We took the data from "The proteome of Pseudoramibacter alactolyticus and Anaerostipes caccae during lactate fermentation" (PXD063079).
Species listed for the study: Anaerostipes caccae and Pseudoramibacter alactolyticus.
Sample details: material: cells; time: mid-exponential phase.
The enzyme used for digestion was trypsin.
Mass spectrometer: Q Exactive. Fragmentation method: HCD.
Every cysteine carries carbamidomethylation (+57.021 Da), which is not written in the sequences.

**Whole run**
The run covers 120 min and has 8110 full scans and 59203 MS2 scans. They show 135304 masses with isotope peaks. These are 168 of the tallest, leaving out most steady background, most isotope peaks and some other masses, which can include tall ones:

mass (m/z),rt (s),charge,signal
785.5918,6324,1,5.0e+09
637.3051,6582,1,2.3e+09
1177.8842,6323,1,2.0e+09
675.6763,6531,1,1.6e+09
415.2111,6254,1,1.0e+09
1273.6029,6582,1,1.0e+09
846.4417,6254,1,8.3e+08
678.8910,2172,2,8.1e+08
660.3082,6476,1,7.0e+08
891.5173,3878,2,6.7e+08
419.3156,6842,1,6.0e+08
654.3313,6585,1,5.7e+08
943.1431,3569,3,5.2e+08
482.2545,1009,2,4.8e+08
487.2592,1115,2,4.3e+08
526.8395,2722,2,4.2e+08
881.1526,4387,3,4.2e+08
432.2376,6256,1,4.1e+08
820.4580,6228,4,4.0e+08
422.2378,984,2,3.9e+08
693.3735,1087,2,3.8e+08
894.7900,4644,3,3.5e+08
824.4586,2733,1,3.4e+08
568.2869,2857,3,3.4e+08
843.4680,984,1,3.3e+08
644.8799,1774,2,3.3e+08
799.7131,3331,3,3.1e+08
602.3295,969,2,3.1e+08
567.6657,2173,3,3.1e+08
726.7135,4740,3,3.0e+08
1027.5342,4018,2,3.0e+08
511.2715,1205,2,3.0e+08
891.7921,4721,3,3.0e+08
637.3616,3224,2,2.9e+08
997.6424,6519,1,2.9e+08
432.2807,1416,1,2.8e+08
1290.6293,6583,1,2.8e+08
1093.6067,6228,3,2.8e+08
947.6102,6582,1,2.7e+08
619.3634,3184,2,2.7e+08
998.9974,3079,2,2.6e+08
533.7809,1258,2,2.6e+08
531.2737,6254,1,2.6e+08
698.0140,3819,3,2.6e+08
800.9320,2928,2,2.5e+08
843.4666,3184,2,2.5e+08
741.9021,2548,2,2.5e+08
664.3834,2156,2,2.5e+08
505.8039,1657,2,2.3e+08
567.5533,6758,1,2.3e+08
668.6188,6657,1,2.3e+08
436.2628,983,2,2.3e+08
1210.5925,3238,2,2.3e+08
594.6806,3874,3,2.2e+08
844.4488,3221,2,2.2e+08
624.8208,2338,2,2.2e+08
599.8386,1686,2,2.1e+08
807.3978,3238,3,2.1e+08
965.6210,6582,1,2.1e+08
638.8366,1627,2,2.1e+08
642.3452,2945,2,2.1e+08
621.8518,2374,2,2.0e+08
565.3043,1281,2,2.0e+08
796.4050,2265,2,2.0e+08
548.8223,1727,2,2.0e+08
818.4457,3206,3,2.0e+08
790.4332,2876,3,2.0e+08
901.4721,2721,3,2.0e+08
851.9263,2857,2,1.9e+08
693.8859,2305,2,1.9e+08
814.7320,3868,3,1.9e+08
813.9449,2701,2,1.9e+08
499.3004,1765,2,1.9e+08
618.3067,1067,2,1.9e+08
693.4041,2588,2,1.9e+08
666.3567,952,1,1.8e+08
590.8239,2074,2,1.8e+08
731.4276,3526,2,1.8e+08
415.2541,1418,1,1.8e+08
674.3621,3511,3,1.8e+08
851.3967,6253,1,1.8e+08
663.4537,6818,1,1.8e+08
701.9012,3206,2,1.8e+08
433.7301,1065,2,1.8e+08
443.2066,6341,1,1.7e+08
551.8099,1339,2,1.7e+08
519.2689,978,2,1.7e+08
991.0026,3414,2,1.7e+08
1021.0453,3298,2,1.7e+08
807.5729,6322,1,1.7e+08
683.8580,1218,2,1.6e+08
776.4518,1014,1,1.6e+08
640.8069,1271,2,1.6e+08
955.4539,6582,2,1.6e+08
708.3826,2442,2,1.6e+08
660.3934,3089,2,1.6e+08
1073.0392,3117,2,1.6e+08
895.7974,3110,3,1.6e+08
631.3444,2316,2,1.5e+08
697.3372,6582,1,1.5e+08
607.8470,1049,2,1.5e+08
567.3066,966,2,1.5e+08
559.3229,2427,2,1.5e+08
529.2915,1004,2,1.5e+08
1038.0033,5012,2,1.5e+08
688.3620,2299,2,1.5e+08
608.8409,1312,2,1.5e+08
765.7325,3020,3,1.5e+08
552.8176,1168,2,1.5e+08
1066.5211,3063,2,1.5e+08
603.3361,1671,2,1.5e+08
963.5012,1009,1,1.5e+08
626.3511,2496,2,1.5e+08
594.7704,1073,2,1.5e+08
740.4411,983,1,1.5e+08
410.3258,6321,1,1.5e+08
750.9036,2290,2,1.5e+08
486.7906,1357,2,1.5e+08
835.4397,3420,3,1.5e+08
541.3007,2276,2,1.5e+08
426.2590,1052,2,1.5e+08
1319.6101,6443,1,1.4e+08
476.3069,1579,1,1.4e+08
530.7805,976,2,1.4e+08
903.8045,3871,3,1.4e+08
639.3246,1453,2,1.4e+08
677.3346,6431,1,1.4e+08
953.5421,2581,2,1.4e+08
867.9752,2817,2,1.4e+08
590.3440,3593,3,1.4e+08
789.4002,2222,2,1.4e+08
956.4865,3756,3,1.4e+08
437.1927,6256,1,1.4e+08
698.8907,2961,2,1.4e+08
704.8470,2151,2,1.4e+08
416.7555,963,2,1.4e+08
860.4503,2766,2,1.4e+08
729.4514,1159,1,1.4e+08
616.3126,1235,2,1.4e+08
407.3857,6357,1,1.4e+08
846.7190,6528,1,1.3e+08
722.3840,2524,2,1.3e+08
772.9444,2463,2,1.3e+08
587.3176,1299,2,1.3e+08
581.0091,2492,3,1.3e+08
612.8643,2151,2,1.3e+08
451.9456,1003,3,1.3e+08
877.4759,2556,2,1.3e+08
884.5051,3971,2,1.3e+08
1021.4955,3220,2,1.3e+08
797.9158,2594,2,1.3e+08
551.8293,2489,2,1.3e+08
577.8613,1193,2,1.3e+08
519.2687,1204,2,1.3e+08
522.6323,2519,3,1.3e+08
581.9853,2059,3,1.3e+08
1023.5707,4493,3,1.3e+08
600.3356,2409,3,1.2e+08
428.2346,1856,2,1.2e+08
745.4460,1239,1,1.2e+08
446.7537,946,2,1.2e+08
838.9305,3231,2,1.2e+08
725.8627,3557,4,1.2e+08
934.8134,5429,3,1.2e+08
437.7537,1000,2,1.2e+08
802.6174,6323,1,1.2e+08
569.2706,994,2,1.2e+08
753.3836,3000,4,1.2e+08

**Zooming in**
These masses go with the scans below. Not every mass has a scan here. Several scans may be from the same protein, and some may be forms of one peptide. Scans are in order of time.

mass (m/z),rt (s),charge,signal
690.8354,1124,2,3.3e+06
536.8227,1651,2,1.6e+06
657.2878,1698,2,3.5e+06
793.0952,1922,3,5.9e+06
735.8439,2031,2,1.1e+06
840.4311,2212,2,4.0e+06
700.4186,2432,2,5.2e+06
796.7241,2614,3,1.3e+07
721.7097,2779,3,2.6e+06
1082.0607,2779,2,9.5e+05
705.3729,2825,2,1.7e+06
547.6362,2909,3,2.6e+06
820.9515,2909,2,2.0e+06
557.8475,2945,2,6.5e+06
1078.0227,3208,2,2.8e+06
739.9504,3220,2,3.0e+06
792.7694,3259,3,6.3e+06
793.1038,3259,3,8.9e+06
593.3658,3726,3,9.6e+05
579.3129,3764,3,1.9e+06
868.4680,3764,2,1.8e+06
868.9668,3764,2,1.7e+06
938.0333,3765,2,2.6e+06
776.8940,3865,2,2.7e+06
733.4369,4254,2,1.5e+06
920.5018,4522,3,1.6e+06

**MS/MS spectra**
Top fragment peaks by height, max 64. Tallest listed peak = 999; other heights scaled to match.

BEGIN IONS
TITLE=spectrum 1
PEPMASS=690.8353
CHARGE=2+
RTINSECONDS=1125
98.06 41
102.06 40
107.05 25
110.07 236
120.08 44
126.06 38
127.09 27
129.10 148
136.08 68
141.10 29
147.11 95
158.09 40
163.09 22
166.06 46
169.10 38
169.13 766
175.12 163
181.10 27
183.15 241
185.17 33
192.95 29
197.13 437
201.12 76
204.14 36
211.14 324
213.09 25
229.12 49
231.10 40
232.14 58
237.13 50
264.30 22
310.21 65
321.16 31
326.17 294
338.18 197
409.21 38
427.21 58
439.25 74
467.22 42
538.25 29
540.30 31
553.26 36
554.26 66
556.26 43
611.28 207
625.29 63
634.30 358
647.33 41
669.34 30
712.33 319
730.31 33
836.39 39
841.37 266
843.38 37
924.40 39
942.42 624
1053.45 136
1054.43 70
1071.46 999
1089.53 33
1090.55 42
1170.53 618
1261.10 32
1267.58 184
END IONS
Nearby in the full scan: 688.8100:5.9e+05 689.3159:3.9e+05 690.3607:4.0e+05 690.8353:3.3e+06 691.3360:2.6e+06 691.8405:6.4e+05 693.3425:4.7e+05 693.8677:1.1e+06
Candidates:
1. IPVETETGSEYR, 0.99
Annotation:
mz,ion
175.12,y1 +R
338.18,y2 +Y
467.22,y3 +E
554.26,y4 +S
611.28,y5 +G
712.33,y6 +T
841.37,y7 +E
942.42,y8 +T
1071.46,y9 +E
1170.53,y10 +V
1267.58,y11 +P
634.30,y11++
211.14,b2 +IP
310.21,b3 +V
439.25,b4 +E
540.30,b5 +T
669.34,b6 +E
158.09,y1-NH3
321.16,y2-NH3
924.40,y8-H2O
1053.45,y9-H2O
1054.43,y9-NH3
625.29,y11-H2O++
183.15,a2
169.13,internal-PV-CO
197.13,internal-PV
201.12,internal-VE-CO
213.09,internal-ET-H2O
229.12,internal-VE
231.10,internal-ET
326.17,internal-PVE
556.26,internal-PVETE
102.06,Imm-E
136.08,Imm-Y

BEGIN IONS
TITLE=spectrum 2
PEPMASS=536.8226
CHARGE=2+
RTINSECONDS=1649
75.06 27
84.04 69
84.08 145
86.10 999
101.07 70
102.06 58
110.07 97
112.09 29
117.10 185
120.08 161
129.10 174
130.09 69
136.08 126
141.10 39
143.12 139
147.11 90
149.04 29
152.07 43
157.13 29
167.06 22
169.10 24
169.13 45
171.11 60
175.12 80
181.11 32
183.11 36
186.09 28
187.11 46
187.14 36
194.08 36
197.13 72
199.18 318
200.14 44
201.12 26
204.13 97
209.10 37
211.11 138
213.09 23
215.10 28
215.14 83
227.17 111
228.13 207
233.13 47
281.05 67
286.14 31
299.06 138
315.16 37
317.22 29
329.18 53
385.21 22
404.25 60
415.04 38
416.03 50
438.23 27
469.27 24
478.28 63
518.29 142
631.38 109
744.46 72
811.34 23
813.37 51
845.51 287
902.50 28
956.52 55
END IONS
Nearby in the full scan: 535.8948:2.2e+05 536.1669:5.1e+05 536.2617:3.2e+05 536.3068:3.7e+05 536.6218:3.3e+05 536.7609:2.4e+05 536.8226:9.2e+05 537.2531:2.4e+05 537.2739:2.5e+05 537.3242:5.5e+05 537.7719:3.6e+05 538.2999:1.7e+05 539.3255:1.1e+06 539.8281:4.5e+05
Candidates:
1. VQTLINSLGK, 0.99
Annotation:
mz,ion
147.11,y1 +K
204.13,y2 +G
317.22,y3 +L
404.25,y4 +S
518.29,y5 +N
631.38,y6 +I
744.46,y7 +L
845.51,y8 +T
228.13,b2 +VQ
329.18,b3 +T
129.10,y1-H2O
130.09,y1-NH3
187.11,y2-NH3
478.28,y9-H2O++
211.11,b2-NH3
200.14,a2
143.12,internal-LG-CO
171.11,internal-LG
183.11,internal-SL-H2O
187.14,internal-TL-CO
197.13,internal-TL-H2O
199.18,internal-LI-CO
201.12,internal-SL
215.14,internal-TL
227.17,internal-LI
315.16,internal-INS
84.04,Imm-Q-NH3
84.08,Imm-K-NH3
86.10,Imm-L/I
101.07,Imm-Q

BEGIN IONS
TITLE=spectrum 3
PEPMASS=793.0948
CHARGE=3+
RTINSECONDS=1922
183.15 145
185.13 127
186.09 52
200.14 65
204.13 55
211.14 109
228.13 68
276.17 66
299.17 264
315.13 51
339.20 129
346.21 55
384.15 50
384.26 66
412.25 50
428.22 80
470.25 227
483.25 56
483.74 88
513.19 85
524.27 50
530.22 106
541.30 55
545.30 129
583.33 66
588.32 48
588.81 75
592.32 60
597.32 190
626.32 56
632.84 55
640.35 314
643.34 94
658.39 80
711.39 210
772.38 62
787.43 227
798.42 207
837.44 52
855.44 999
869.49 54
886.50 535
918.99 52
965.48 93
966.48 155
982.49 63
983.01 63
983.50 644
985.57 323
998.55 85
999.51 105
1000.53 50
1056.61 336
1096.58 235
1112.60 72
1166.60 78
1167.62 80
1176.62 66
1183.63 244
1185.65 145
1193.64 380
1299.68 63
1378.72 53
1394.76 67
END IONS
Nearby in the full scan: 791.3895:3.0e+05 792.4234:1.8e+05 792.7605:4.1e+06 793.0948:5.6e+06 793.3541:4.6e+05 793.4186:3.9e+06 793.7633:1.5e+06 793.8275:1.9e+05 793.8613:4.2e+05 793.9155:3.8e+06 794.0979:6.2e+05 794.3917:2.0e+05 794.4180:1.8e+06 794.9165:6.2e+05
Candidates:
1. LANLQ[Deamidated]GILDETPLTGTVGIGHTR, 0.85
Annotation:
mz,ion
276.17,y2 +TR
470.25,y4 +GH
583.33,y5 +I
640.35,y6 +G
918.99,y18++
185.13,b2 +LA
299.17,b3 +N
412.25,b4 +L
541.30,b5 +Q[Deamidated]
524.27,b5-NH3
384.26,a4
228.13,internal-GIG

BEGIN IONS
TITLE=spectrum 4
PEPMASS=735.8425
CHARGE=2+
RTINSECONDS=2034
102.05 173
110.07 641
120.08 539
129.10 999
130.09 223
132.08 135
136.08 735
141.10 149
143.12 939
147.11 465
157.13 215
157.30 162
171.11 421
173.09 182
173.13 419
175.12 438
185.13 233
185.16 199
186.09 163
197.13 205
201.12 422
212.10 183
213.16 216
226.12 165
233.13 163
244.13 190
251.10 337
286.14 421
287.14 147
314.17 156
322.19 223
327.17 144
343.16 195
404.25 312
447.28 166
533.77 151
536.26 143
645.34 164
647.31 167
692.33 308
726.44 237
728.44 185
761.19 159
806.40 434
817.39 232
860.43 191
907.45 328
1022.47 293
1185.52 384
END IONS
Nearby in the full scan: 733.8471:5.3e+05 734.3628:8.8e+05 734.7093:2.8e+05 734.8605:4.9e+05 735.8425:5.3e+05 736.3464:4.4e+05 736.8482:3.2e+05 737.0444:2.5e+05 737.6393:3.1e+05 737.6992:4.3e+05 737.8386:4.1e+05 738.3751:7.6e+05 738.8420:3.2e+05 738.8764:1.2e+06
Candidates:
1. GLDYDTCLEGSLK, 0.99
Annotation:
mz,ion
147.11,y1 +K
404.25,y4 +GSL
806.40,y7 +CLE
907.45,y8 +T
1022.47,y9 +D
1185.52,y10 +Y
171.11,b2 +GL
286.14,b3 +D
129.10,y1-H2O
130.09,y1-NH3
143.12,a2
102.05,Imm-E
136.08,Imm-Y

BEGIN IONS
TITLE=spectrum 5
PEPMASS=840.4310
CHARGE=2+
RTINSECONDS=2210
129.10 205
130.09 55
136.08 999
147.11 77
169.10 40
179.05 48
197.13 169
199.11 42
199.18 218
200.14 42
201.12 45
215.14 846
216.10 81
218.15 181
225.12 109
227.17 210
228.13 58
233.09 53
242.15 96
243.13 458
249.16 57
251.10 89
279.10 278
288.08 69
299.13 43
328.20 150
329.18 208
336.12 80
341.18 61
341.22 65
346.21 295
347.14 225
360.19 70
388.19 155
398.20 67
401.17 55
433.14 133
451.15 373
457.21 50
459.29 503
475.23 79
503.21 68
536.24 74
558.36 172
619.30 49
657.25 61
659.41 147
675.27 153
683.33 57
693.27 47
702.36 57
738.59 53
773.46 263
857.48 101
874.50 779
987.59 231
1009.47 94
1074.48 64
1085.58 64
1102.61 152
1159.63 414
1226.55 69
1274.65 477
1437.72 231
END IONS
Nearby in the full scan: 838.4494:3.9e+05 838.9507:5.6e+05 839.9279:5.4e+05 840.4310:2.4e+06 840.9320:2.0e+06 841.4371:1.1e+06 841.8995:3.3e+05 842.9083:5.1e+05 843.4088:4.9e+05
Candidates:
1. ELYDGDITNTVIQAK, 0.99
Annotation:
mz,ion
147.11,y1 +K
218.15,y2 +A
346.21,y3 +Q
459.29,y4 +I
558.36,y5 +V
659.41,y6 +T
773.46,y7 +N
874.50,y8 +T
987.59,y9 +I
1102.61,y10 +D
1159.63,y11 +G
1274.65,y12 +D
1437.72,y13 +Y
243.13,b2 +EL
693.27,b6
129.10,y1-H2O
130.09,y1-NH3
200.14,y2-H2O
201.12,y2-NH3
328.20,y3-H2O
329.18,y3-NH3
857.48,y8-NH3
1085.58,y10-NH3
225.12,b2-H2O
388.19,b3-H2O
503.21,b4-H2O
675.27,b6-H2O
215.14,a2
216.10,internal-TN
242.15,internal-IQ
251.10,internal-YD-CO
279.10,internal-YD
288.08,internal-DGD
336.12,internal-YDG
341.22,internal-VIQ
401.17,internal-DGDI
451.15,internal-YDGD
136.08,Imm-Y

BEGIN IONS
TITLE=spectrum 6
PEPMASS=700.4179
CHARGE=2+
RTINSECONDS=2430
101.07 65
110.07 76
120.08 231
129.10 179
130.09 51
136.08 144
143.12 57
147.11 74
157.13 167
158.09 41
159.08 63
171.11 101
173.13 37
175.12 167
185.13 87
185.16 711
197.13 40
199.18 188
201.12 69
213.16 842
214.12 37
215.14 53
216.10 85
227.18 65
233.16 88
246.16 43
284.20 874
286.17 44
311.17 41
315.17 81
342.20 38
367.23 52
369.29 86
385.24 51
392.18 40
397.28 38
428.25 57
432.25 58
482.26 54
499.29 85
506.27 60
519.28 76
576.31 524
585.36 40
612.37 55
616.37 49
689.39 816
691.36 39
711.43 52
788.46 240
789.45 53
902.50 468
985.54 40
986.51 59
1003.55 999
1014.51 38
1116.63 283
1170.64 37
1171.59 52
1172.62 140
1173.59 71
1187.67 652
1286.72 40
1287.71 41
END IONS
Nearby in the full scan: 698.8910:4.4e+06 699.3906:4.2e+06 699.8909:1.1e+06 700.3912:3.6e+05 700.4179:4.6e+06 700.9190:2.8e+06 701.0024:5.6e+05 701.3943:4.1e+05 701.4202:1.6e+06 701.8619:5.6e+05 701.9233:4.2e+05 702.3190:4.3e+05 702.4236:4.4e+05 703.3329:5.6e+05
Candidates:
1. IVAITNVIGSSVAR, 0.99
Annotation:
mz,ion
175.12,y1 +R
246.16,y2 +A
432.25,y4 +SV
519.28,y5 +S
576.31,y6 +G
689.39,y7 +I
788.46,y8 +V
902.50,y9 +N
1003.55,y10 +T
1116.63,y11 +I
1187.67,y12 +A
213.16,b2 +IV
284.20,b3 +A
397.28,b4 +I
612.37,b6 +TN
711.43,b7 +V
158.09,y1-NH3
985.54,y10-H2O
986.51,y10-NH3
1170.64,y12-NH3
185.16,a2
369.29,a4
143.12,internal-VA-CO
157.13,internal-AI-CO
171.11,internal-VA
185.13,internal-AI
197.13,internal-IT-H2O
214.12,internal-NV
215.14,internal-IT
216.10,internal-TN
286.17,internal-AIT
315.17,internal-TNV
385.24,internal-VAIT
428.25,internal-ITNV

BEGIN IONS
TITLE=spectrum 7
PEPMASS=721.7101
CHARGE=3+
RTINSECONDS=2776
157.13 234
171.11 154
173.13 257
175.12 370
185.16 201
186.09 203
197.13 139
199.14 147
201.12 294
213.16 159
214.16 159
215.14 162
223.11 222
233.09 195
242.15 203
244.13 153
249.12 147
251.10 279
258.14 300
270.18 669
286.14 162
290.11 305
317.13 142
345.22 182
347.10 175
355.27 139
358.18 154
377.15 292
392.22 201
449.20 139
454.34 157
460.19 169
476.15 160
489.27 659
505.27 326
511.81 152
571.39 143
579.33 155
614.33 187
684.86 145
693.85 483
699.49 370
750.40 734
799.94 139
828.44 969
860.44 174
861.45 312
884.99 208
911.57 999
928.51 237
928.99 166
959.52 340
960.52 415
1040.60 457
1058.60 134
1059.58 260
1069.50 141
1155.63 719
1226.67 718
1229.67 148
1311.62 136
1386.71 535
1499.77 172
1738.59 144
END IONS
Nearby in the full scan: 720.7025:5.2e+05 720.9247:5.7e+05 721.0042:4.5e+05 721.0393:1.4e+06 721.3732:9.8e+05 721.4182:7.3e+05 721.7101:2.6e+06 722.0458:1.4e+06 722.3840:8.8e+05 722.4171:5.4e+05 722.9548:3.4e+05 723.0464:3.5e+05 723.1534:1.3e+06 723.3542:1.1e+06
Candidates:
1. GSYSLGVLCADEPDKLIAVR, 0.99
Annotation:
mz,ion
175.12,y1 +R
345.22,y3 +AV
571.39,y5 +LI
699.49,y6 +K
911.57,y8 +PD
1040.60,y9 +E
1155.63,y10 +D
1226.67,y11 +A
1386.71,y12 +C
693.85,y12++
1499.77,y13 +L
750.40,y13++
799.94,y14++ +V
828.44,y15++ +G
884.99,y16++ +L
928.51,y17++ +S
511.81,y9-H2O++
684.86,y12-H2O++
290.11,b3-H2O
377.15,b4-H2O
171.11,internal-LG
173.13,internal-SL-CO
185.16,internal-VL-CO
201.12,internal-SL
213.16,internal-VL
223.11,internal-SY-CO
233.09,internal-SY-H2O
244.13,internal-DK
251.10,internal-SY
258.14,internal-SLG
270.18,internal-LGV
347.10,internal-CAD
355.27,internal-KLI
460.19,internal-LCAD
476.15,internal-CADE

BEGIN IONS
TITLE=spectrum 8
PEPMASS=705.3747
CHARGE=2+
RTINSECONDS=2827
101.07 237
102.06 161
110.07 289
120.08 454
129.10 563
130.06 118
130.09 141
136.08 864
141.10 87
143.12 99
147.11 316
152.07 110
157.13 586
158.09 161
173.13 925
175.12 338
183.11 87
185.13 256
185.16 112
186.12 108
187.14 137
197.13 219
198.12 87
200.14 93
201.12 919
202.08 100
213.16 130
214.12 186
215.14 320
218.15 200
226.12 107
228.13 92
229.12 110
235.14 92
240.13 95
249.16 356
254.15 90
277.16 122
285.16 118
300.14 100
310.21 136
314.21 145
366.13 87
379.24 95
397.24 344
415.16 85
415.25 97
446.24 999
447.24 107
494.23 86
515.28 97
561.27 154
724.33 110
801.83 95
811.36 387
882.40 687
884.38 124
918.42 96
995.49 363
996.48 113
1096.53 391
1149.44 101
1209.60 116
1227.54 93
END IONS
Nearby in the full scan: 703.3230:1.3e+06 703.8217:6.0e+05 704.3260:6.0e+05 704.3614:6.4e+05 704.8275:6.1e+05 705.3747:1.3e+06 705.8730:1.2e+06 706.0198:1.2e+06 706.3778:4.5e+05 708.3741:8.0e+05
Candidates:
1. SILTLASYDPMAK, 0.99
Annotation:
mz,ion
147.11,y1 +K
218.15,y2 +A
446.24,y4 +PM
561.27,y5 +D
724.33,y6 +Y
811.36,y7 +S
882.40,y8 +A
995.49,y9 +L
1096.53,y10 +T
1209.60,y11 +L
201.12,b2 +SI
314.21,b3 +L
415.25,b4 +T
129.10,y1-H2O
130.09,y1-NH3
200.14,y2-H2O
183.11,b2-H2O
397.24,b4-H2O
173.13,a2
157.13,internal-LA-CO
185.13,internal-LA
187.14,internal-LT-CO
197.13,internal-LT-H2O
215.14,internal-LT
300.14,internal-PMA
366.13,internal-SYD
136.08,Imm-Y

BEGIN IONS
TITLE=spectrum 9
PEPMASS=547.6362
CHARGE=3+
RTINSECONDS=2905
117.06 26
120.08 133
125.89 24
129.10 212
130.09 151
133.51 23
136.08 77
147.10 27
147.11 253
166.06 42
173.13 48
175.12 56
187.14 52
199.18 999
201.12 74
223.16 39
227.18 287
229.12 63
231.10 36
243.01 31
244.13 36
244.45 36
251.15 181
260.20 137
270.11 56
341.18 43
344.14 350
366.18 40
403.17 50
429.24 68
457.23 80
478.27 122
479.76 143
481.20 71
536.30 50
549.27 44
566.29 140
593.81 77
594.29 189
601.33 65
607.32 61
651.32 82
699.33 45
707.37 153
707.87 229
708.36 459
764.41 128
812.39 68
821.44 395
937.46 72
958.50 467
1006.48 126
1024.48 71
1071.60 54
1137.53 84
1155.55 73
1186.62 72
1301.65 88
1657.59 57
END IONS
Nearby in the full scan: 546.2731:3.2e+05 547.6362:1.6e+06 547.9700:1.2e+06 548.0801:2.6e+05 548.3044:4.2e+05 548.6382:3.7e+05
Candidates:
1. IILDDIHLTESMLK, 0.99
Annotation:
mz,ion
147.11,y1 +K
260.20,y2 +L
478.27,y4 +SM
607.32,y5 +E
708.36,y6 +T
821.44,y7 +L
958.50,y8 +H
479.76,y8++
1071.60,y9 +I
536.30,y9++
1186.62,y10 +D
593.81,y10++
1301.65,y11 +D
651.32,y11++
707.87,y12++ +L
764.41,y13++ +I
227.18,b2 +II
129.10,y1-H2O
130.09,y1-NH3
199.18,a2
201.12,internal-LD-CO
223.16,internal-IH-CO
229.12,internal-LD
231.10,internal-TE
251.15,internal-IH
344.14,internal-LDD
366.18,internal-DIH
457.23,internal-ILDD
481.20,internal-DDIH

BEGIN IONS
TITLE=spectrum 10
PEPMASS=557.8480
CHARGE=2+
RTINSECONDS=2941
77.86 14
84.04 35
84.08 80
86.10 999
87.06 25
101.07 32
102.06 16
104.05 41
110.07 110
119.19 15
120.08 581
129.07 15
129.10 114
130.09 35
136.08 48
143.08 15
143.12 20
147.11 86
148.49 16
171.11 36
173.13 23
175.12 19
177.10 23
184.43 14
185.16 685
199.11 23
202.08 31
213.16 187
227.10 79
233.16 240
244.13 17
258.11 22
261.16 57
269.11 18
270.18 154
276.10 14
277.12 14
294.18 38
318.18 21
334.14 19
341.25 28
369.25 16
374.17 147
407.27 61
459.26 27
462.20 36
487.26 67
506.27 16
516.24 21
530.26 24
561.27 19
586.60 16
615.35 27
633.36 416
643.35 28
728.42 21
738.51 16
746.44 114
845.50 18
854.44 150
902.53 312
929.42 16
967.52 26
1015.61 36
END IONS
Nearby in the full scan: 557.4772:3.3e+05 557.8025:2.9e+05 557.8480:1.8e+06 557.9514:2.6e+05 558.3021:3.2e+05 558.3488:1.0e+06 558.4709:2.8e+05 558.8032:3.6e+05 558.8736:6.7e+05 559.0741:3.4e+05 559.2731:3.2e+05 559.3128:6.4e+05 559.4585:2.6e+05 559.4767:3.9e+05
Candidates:
1. VIGVIPEFLK, 0.99
Annotation:
mz,ion
147.11,y1 +K
407.27,y3 +FL
633.36,y5 +PE
746.44,y6 +I
845.50,y7 +V
902.53,y8 +G
1015.61,y9 +I
213.16,b2 +VI
270.18,b3 +G
369.25,b4 +V
129.10,y1-H2O
130.09,y1-NH3
615.35,y5-H2O
185.16,a2
341.25,a4
143.12,internal-IG-CO
171.11,internal-IG
199.11,internal-PE-CO
227.10,internal-PE
233.16,internal-FL-CO
261.16,internal-FL
277.12,internal-EF
374.17,internal-PEF
487.26,internal-IPEF
84.04,Imm-E-H2O
84.08,Imm-K-NH3
86.10,Imm-L/I
102.06,Imm-E
120.08,Imm-F

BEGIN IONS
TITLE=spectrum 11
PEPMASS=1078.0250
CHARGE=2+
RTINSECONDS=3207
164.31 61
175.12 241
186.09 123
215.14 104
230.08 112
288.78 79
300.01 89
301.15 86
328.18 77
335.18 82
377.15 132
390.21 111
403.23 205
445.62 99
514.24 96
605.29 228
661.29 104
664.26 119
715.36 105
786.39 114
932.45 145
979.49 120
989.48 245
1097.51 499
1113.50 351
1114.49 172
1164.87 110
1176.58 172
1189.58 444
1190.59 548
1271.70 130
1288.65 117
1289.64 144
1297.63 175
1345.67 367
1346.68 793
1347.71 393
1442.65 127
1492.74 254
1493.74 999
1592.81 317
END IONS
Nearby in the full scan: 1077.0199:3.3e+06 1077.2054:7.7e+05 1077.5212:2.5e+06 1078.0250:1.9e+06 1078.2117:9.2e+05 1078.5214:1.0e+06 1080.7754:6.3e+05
Candidates:
1. FNDGQVFGVLSGPMVSDVER with an M+2 precursor, 0.99
Annotation:
mz,ion
175.12,y1 +R
403.23,y3 +VE
605.29,y5 +SD
932.45,y8 +PMV
989.48,y9 +G
1189.58,y11 +LS
1288.65,y12 +V
1345.67,y13 +G
1492.74,y14 +F
377.15,b3 +FND
661.29,b6 +GQV
1190.59,y11 M+1
1346.68,y13 M+1
1493.74,y14 M+1

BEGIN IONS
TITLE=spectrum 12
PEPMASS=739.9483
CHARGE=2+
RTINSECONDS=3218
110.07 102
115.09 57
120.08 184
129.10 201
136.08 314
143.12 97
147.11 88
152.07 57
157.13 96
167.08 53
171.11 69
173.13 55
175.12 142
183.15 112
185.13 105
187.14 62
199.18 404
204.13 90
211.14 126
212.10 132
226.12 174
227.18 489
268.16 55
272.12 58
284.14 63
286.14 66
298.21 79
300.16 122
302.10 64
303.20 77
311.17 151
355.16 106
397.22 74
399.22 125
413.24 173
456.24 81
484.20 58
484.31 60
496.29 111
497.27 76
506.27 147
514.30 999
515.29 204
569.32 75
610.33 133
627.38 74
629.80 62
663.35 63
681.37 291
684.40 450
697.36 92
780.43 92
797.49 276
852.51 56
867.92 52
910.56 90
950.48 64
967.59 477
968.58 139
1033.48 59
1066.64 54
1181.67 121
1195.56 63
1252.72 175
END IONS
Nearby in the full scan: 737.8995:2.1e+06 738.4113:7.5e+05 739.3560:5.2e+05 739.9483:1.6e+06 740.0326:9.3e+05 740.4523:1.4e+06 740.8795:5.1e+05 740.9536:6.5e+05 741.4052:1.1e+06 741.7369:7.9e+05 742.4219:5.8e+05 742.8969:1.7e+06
Candidates:
1. LLADVGLLGLPNVGK, 0.99
Annotation:
mz,ion
147.11,y1 +K
204.13,y2 +G
303.20,y3 +V
514.30,y5 +PN
627.38,y6 +L
684.40,y7 +G
797.49,y8 +L
910.56,y9 +L
967.59,y10 +G
1066.64,y11 +V
1252.72,y13 +AD
227.18,b2 +LL
298.21,b3 +A
413.24,b4 +D
569.32,b6 +VG
852.51,b9 +LLG
129.10,y1-H2O
497.27,y5-NH3
199.18,a2
143.12,internal-GL-CO
157.13,internal-LA-CO
171.11,internal-GL
183.15,internal-LP-CO
185.13,internal-LA
211.14,internal-LP
212.10,internal-PN
268.16,internal-GLP
272.12,internal-DVG
286.14,internal-ADV
300.16,internal-LAD
311.17,internal-PNV
399.22,internal-LADV

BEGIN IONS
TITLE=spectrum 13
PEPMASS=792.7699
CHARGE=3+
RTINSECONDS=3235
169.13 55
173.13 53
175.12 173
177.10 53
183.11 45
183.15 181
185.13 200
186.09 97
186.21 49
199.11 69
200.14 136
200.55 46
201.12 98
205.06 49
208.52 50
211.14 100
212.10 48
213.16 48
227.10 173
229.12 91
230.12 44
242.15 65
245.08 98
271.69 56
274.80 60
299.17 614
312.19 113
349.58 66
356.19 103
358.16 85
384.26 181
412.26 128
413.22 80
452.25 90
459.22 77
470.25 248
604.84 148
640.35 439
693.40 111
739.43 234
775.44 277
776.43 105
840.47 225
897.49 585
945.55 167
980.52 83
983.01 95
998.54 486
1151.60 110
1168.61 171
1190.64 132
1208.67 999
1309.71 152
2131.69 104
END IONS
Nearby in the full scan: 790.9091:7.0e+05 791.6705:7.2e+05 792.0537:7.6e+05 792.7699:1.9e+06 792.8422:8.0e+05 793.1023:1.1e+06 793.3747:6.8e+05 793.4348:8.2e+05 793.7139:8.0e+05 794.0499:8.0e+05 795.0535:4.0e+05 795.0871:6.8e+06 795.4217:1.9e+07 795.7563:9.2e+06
Against scan 3, the neutral mass is about 0.97 Da lighter. Recurring here: that scan's b2, b3, b4, y4 and y6.
Candidates:
1. LANLQGILDETPLTGTVGIGHTR, 0.99
Annotation:
mz,ion
175.12,y1 +R
413.22,y3 +HT
470.25,y4 +G
640.35,y6 +GI
739.43,y7 +V
840.47,y8 +T
897.49,y9 +G
998.54,y10 +T
1208.67,y12 +PL
604.84,y12++
1309.71,y13 +T
983.01,y19++
185.13,b2 +LA
299.17,b3 +N
412.26,b4 +L
1168.61,b11
980.52,y10-H2O
1190.64,y12-H2O
693.40,b7-NH3
1151.60,b11-NH3
384.26,a4
173.13,internal-TV-CO
183.11,internal-TV-H2O
183.15,internal-PL-CO
186.09,internal-AN
199.11,internal-TP
201.12,internal-TV
211.14,internal-PL
229.12,internal-LD
242.15,internal-LQ
245.08,internal-DE
312.19,internal-TPL
356.19,internal-NLQ
358.16,internal-LDE

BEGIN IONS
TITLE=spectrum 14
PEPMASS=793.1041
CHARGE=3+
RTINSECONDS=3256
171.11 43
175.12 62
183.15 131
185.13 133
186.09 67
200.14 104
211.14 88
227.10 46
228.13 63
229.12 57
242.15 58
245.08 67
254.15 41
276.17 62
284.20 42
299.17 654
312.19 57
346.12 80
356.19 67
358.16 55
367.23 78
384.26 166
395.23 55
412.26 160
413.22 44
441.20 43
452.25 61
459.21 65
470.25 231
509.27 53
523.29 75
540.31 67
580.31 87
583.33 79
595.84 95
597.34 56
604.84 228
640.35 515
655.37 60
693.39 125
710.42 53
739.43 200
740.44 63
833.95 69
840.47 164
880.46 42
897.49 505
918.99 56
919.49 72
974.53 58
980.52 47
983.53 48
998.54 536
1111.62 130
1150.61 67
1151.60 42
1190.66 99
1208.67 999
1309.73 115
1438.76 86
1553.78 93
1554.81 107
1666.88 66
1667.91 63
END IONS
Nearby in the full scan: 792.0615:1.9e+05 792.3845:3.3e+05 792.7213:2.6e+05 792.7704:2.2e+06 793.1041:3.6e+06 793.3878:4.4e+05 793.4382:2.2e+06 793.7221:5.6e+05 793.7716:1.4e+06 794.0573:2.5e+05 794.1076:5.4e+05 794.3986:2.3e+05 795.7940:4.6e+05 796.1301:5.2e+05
Candidates:
1. LANLQGILDETPLTGTVGIGHTR with an M+1 precursor, 0.99
Annotation:
mz,ion
175.12,y1 +R
276.17,y2 +T
470.25,y4 +GH
583.33,y5 +I
640.35,y6 +G
739.43,y7 +V
840.47,y8 +T
897.49,y9 +G
998.54,y10 +T
1111.62,y11 +L
1208.67,y12 +P
604.84,y12++
1309.73,y13 +T
655.37,y13++
1438.76,y14 +E
1553.78,y15 +D
1666.88,y16 +L
833.95,y16++
918.99,y18++ +GI
185.13,b2 +LA
299.17,b3 +N
412.26,b4 +L
540.31,b5 +Q
597.34,b6 +G
710.42,b7 +I
880.46,y9-NH3
980.52,y10-H2O
1190.66,y12-H2O
595.84,y12-H2O++
395.23,b4-NH3
523.29,b5-NH3
580.31,b6-NH3
693.39,b7-NH3
1150.61,b11-H2O
1151.60,b11-NH3
384.26,a4
171.11,internal-GI
183.15,internal-PL-CO
186.09,internal-AN
200.14,internal-NL-CO
211.14,internal-PL
228.13,internal-NL
229.12,internal-LD
242.15,internal-LQ
245.08,internal-DE
284.20,internal-GIL
312.19,internal-TPL
346.12,internal-DET
356.19,internal-NLQ
358.16,internal-LDE
459.21,internal-LDET
919.49,y18++ M+1

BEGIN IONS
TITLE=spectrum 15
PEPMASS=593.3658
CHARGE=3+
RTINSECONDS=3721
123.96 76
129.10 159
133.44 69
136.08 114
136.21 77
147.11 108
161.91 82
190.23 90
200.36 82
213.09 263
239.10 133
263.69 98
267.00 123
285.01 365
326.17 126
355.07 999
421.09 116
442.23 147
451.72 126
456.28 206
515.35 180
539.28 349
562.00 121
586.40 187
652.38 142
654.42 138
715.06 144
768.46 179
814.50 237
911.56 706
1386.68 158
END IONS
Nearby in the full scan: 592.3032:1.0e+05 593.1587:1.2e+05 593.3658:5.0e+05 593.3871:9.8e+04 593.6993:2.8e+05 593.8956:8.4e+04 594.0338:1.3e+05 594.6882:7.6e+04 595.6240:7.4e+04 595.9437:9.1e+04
Candidates:
1. LAKDLLNVPDLAAAILK, 0.90
Annotation:
mz,ion
147.11,y1 +K
515.35,y5
586.40,y6 +A
814.50,y8 +DL
911.56,y9 +P
456.28,y9++
654.42,b6
768.46,b7 +N
129.10,y1-H2O
326.17,internal-PDL
539.28,internal-PDLAAA

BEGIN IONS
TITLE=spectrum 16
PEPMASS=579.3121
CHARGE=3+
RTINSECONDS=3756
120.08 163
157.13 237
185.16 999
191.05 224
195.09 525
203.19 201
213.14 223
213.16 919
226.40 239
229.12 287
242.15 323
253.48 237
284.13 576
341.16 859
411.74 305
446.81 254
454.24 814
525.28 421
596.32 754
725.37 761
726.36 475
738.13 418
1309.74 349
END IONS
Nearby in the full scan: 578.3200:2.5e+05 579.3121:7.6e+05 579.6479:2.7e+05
Candidates:
1. IVIADSIEAVEAALGHQ, 0.90
Annotation:
mz,ion
284.13,y2 +HQ
341.16,y3 +G
454.24,y4 +L
525.28,y5 +A
596.32,y6 +A
725.37,y7 +E
213.16,b2 +IV
185.16,a2
195.09,internal-GH
229.12,internal-VE
242.15,internal-ALG

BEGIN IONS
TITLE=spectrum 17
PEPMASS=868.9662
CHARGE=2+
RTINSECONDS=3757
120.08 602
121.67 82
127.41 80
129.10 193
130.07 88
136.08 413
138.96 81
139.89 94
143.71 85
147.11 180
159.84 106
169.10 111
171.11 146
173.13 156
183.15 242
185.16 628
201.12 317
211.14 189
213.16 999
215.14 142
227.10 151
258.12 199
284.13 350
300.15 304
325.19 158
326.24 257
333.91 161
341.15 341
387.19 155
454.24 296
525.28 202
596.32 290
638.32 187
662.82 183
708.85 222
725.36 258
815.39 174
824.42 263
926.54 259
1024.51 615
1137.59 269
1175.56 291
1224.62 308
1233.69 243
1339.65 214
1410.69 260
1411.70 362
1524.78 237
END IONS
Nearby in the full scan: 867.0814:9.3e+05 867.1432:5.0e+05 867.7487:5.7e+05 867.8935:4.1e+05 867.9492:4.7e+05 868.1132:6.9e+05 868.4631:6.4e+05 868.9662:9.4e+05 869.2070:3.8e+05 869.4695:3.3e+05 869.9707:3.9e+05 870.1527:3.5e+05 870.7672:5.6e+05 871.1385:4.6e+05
Candidates:
1. IVIADSIEAVEAALGHQ with an M+1 precursor, 0.99
Annotation:
mz,ion
284.13,y2 +HQ
341.15,y3 +G
454.24,y4 +L
525.28,y5 +A
596.32,y6 +A
725.36,y7 +E
824.42,y8 +V
1024.51,y10 +EA
1137.59,y11 +I
1224.62,y12 +S
1339.65,y13 +D
1410.69,y14 +A
213.16,b2 +IV
326.24,b3 +I
185.16,a2
171.11,internal-AV
173.13,internal-SI-CO
201.12,internal-SI
300.15,internal-IAD
387.19,internal-IADS
1411.70,y14 M+1

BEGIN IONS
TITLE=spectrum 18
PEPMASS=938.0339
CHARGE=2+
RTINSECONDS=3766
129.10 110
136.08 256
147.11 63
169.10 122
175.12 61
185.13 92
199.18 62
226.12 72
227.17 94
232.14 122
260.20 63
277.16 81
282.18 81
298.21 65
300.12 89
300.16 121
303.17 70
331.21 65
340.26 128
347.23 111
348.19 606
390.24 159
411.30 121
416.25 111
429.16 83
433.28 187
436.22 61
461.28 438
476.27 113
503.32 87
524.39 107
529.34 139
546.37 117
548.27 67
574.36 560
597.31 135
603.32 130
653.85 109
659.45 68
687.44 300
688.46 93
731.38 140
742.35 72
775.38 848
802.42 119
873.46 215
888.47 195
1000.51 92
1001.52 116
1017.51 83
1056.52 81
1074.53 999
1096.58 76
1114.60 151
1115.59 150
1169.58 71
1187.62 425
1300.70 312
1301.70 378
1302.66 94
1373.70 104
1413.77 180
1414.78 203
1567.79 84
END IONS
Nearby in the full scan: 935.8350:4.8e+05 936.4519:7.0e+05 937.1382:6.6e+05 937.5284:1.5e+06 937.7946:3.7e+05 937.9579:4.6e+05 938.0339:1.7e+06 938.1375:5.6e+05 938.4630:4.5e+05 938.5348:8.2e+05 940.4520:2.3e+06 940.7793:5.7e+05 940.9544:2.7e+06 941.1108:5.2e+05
Candidates:
1. IAYLLLIGELPSDESLK with an M+1 precursor, 0.99
Annotation:
mz,ion
147.11,y1 +K
260.20,y2 +L
347.23,y3 +S
476.27,y4 +E
775.38,y7 +PSD
888.47,y8 +L
1017.51,y9 +E
1074.53,y10 +G
1187.62,y11 +I
1300.70,y12 +L
1413.77,y13 +L
185.13,b2 +IA
348.19,b3 +Y
461.28,b4 +L
574.36,b5 +L
687.44,b6 +L
129.10,y1-H2O
1056.52,y10-H2O
433.28,a4
546.37,a5
659.45,a6
199.18,internal-LL-CO
227.17,internal-LL
277.16,internal-YL
300.12,internal-PSD
300.16,internal-IGE
340.26,internal-LLL
390.24,internal-YLL
429.16,internal-PSDE
503.32,internal-YLLL
136.08,Imm-Y
1301.70,y12 M+1
1414.78,y13 M+1

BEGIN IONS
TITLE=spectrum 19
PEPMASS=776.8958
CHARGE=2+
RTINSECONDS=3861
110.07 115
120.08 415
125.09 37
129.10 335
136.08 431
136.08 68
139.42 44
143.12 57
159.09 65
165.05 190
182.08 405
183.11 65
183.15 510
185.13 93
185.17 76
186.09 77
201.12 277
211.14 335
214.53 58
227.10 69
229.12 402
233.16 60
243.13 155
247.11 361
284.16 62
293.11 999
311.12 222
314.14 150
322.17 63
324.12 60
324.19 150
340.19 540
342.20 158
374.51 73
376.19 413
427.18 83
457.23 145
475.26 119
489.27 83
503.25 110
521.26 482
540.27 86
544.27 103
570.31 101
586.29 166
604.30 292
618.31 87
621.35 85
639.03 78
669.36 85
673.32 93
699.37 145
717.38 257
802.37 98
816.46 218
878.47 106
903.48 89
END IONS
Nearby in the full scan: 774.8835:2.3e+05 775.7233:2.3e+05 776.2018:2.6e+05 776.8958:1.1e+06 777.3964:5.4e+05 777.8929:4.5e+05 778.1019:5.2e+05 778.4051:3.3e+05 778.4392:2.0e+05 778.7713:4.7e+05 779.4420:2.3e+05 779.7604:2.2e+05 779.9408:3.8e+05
Candidates:
1. EVIFDLVSEPIEY, 0.99
Annotation:
mz,ion
182.08,y1 +Y
311.12,y2 +E
521.26,y4 +PI
229.12,b2 +EV
342.20,b3 +I
489.27,b4 +F
604.30,b5 +D
717.38,b6 +L
816.46,b7 +V
903.48,b8 +S
293.11,y2-H2O
503.25,y4-H2O
324.19,b3-H2O
586.29,b5-H2O
699.37,b6-H2O
201.12,a2
183.15,internal-PI-CO
211.14,internal-PI
243.13,internal-IE
314.14,internal-SEP
340.19,internal-EPI
376.19,internal-IFD
120.08,Imm-F
136.08,Imm-Y

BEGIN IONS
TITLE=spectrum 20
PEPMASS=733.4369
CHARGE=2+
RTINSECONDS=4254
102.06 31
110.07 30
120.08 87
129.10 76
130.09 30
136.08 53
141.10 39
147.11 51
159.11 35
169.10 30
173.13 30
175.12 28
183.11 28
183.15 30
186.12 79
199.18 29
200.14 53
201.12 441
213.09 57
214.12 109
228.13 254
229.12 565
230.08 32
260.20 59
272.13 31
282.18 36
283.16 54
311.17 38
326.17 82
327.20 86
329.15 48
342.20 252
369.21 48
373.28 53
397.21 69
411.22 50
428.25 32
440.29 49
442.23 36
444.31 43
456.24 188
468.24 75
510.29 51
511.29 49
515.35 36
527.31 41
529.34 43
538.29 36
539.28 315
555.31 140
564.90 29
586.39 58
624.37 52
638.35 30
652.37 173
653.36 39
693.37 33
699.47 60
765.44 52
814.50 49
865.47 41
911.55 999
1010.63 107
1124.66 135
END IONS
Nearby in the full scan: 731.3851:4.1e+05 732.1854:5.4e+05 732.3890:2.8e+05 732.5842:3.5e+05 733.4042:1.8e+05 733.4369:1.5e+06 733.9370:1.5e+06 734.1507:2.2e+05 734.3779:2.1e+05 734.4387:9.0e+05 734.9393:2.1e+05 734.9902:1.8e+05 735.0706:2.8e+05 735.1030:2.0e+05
Relative to scan 15, this peptide measures about 312.22 Da lighter. The peaks in common include that scan's y1, y5, y6, y8 and y9. Shifted by that mass: scan 15's b6 to 342.20 (b3 here), b7 to 456.24 (b4 here).
Candidates:
1. DLLNVPDLAAAILK, 0.99
Annotation:
mz,ion
147.11,y1 +K
260.20,y2 +L
373.28,y3 +I
444.31,y4 +A
515.35,y5 +A
586.39,y6 +A
699.47,y7 +L
814.50,y8 +D
911.55,y9 +P
1010.63,y10 +V
1124.66,y11 +N
229.12,b2 +DL
342.20,b3 +L
456.24,b4 +N
555.31,b5 +V
652.37,b6 +P
129.10,y1-H2O
130.09,y1-NH3
538.29,b5-NH3
201.12,a2
428.25,a4
527.31,a5
624.37,a6
186.12,internal-NV-CO
200.14,internal-LN-CO
213.09,internal-PD
214.12,internal-NV
228.13,internal-LN
326.17,internal-PDL
327.20,internal-LNV
397.21,internal-PDLA
440.29,internal-LLNV
468.24,internal-PDLAA
539.28,internal-PDLAAA

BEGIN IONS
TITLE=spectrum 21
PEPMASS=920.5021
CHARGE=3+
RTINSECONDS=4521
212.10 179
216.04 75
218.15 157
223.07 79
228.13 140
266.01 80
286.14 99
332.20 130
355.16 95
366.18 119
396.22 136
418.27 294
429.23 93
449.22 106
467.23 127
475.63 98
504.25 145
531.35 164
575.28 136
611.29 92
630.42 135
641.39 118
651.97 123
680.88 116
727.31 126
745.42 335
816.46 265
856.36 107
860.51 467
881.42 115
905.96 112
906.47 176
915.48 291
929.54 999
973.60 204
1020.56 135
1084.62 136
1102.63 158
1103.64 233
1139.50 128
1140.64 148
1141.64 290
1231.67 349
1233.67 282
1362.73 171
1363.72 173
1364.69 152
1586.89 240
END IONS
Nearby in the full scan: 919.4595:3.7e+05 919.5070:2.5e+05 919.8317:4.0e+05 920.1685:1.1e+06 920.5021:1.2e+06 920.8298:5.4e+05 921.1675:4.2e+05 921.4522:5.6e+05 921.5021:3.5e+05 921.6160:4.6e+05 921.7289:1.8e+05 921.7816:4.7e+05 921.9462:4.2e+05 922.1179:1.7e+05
Candidates:
1. KLGDAFIALPGGPGTMEEITEVISLAK with an M+2 precursor, 0.99
Annotation:
mz,ion
218.15,y2 +AK
418.27,y4 +SL
531.35,y5 +I
630.42,y6 +V
860.51,y8 +TE
973.60,y9 +I
1102.63,y10 +E
1231.67,y11 +E
1362.73,y12 +M
745.42,b7
816.46,b8 +A
929.54,b9 +L
1140.64,b12 +PGG
1084.62,y10-H2O
905.96,y18-H2O++
906.47,y18-NH3++
396.22,b4-H2O
212.10,internal-PGG
332.20,internal-AFI
366.18,internal-PGGPG
429.23,internal-EVIS
1103.64,y10 M+1
1141.64,b12 M+1
1363.72,y12 M+1

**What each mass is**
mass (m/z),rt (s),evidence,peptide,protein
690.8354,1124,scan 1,IPVETETGSEYR,glmS
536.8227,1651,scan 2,VQTLINSLGK,Citrate synthase (E6MEW9)
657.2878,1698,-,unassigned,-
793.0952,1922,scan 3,LANLQ[Deamidated]GILDETPLTGTVGIGHTR,glmS
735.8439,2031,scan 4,GLDYDTCLEGSLK,glmS
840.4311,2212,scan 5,ELYDGDITNTVIQAK,glmS
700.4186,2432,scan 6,IVAITNVIGSSVAR,glmS
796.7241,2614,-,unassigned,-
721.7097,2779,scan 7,GSYSLGVLCADEPDKLIAVR,glmS
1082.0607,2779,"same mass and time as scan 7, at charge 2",GSYSLGVLCADEPDKLIAVR,glmS
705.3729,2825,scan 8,SILTLASYDPMAK,Citrate synthase (E6MEW9)
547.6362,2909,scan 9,IILDDIHLTESMLK,glmS
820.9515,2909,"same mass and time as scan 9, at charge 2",IILDDIHLTESMLK,glmS
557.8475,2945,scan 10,VIGVIPEFLK,Cytokinin riboside 5'-monophosphate phosphoribohydrolase (E6MJ75)
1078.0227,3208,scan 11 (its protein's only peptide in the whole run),FNDGQVFGVLSGPMVSDVER with an M+2 precursor,BMC domain protein (E6MGH8) (rests on one peptide)
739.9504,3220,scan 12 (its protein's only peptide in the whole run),LLADVGLLGLPNVGK,obg (rests on one peptide)
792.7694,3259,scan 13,LANLQGILDETPLTGTVGIGHTR,glmS
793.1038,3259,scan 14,LANLQGILDETPLTGTVGIGHTR with an M+1 precursor,glmS
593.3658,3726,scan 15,LAKDLLNVPDLAAAILK,glmS
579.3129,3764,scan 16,IVIADSIEAVEAALGHQ,Cytokinin riboside 5'-monophosphate phosphoribohydrolase (E6MJ75)
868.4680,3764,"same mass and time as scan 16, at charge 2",IVIADSIEAVEAALGHQ,Cytokinin riboside 5'-monophosphate phosphoribohydrolase (E6MJ75)
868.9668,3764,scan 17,IVIADSIEAVEAALGHQ with an M+1 precursor,Cytokinin riboside 5'-monophosphate phosphoribohydrolase (E6MJ75)
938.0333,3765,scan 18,IAYLLLIGELPSDESLK with an M+1 precursor,Citrate synthase (E6MEW9)
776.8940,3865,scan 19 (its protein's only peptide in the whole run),EVIFDLVSEPIEY,BMC domain protein (E6MGH8) (rests on one peptide)
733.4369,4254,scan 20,DLLNVPDLAAAILK,glmS
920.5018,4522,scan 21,KLGDAFIALPGGPGTMEEITEVISLAK with an M+2 precursor,Cytokinin riboside 5'-monophosphate phosphoribohydrolase (E6MJ75)

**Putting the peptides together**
- Scans 1, 3, 4, 5, 6, 7, 9, 13, 14, 15 and 20: 9 peptides of Glutamine--fructose-6-phosphate aminotransferase [isomerizing] (glmS, E6MEZ2). These scans cover residues 51-73, 135-149, 154-173, 276-289, 319-330, 368-381, 432-448 and 472-484 of its 607 residues.
- Scans 2, 8 and 18: 3 peptides of Citrate synthase (HMP0721_0552, E6MEW9). These scans cover residues 80-89, 97-113 and 149-161 of its 444 residues.
- Scans 10, 16, 17 and 21: 3 peptides of Cytokinin riboside 5'-monophosphate phosphoribohydrolase (HMP0721_2060, E6MJ75). These scans cover residues 59-68, 95-121 and 162-178 of its 178 residues.
- Scans 11 and 19: 2 peptides of BMC domain protein (HMP0721_1111, E6MGH8). These scans cover residues 75-94 and 202-214 of its 214 residues.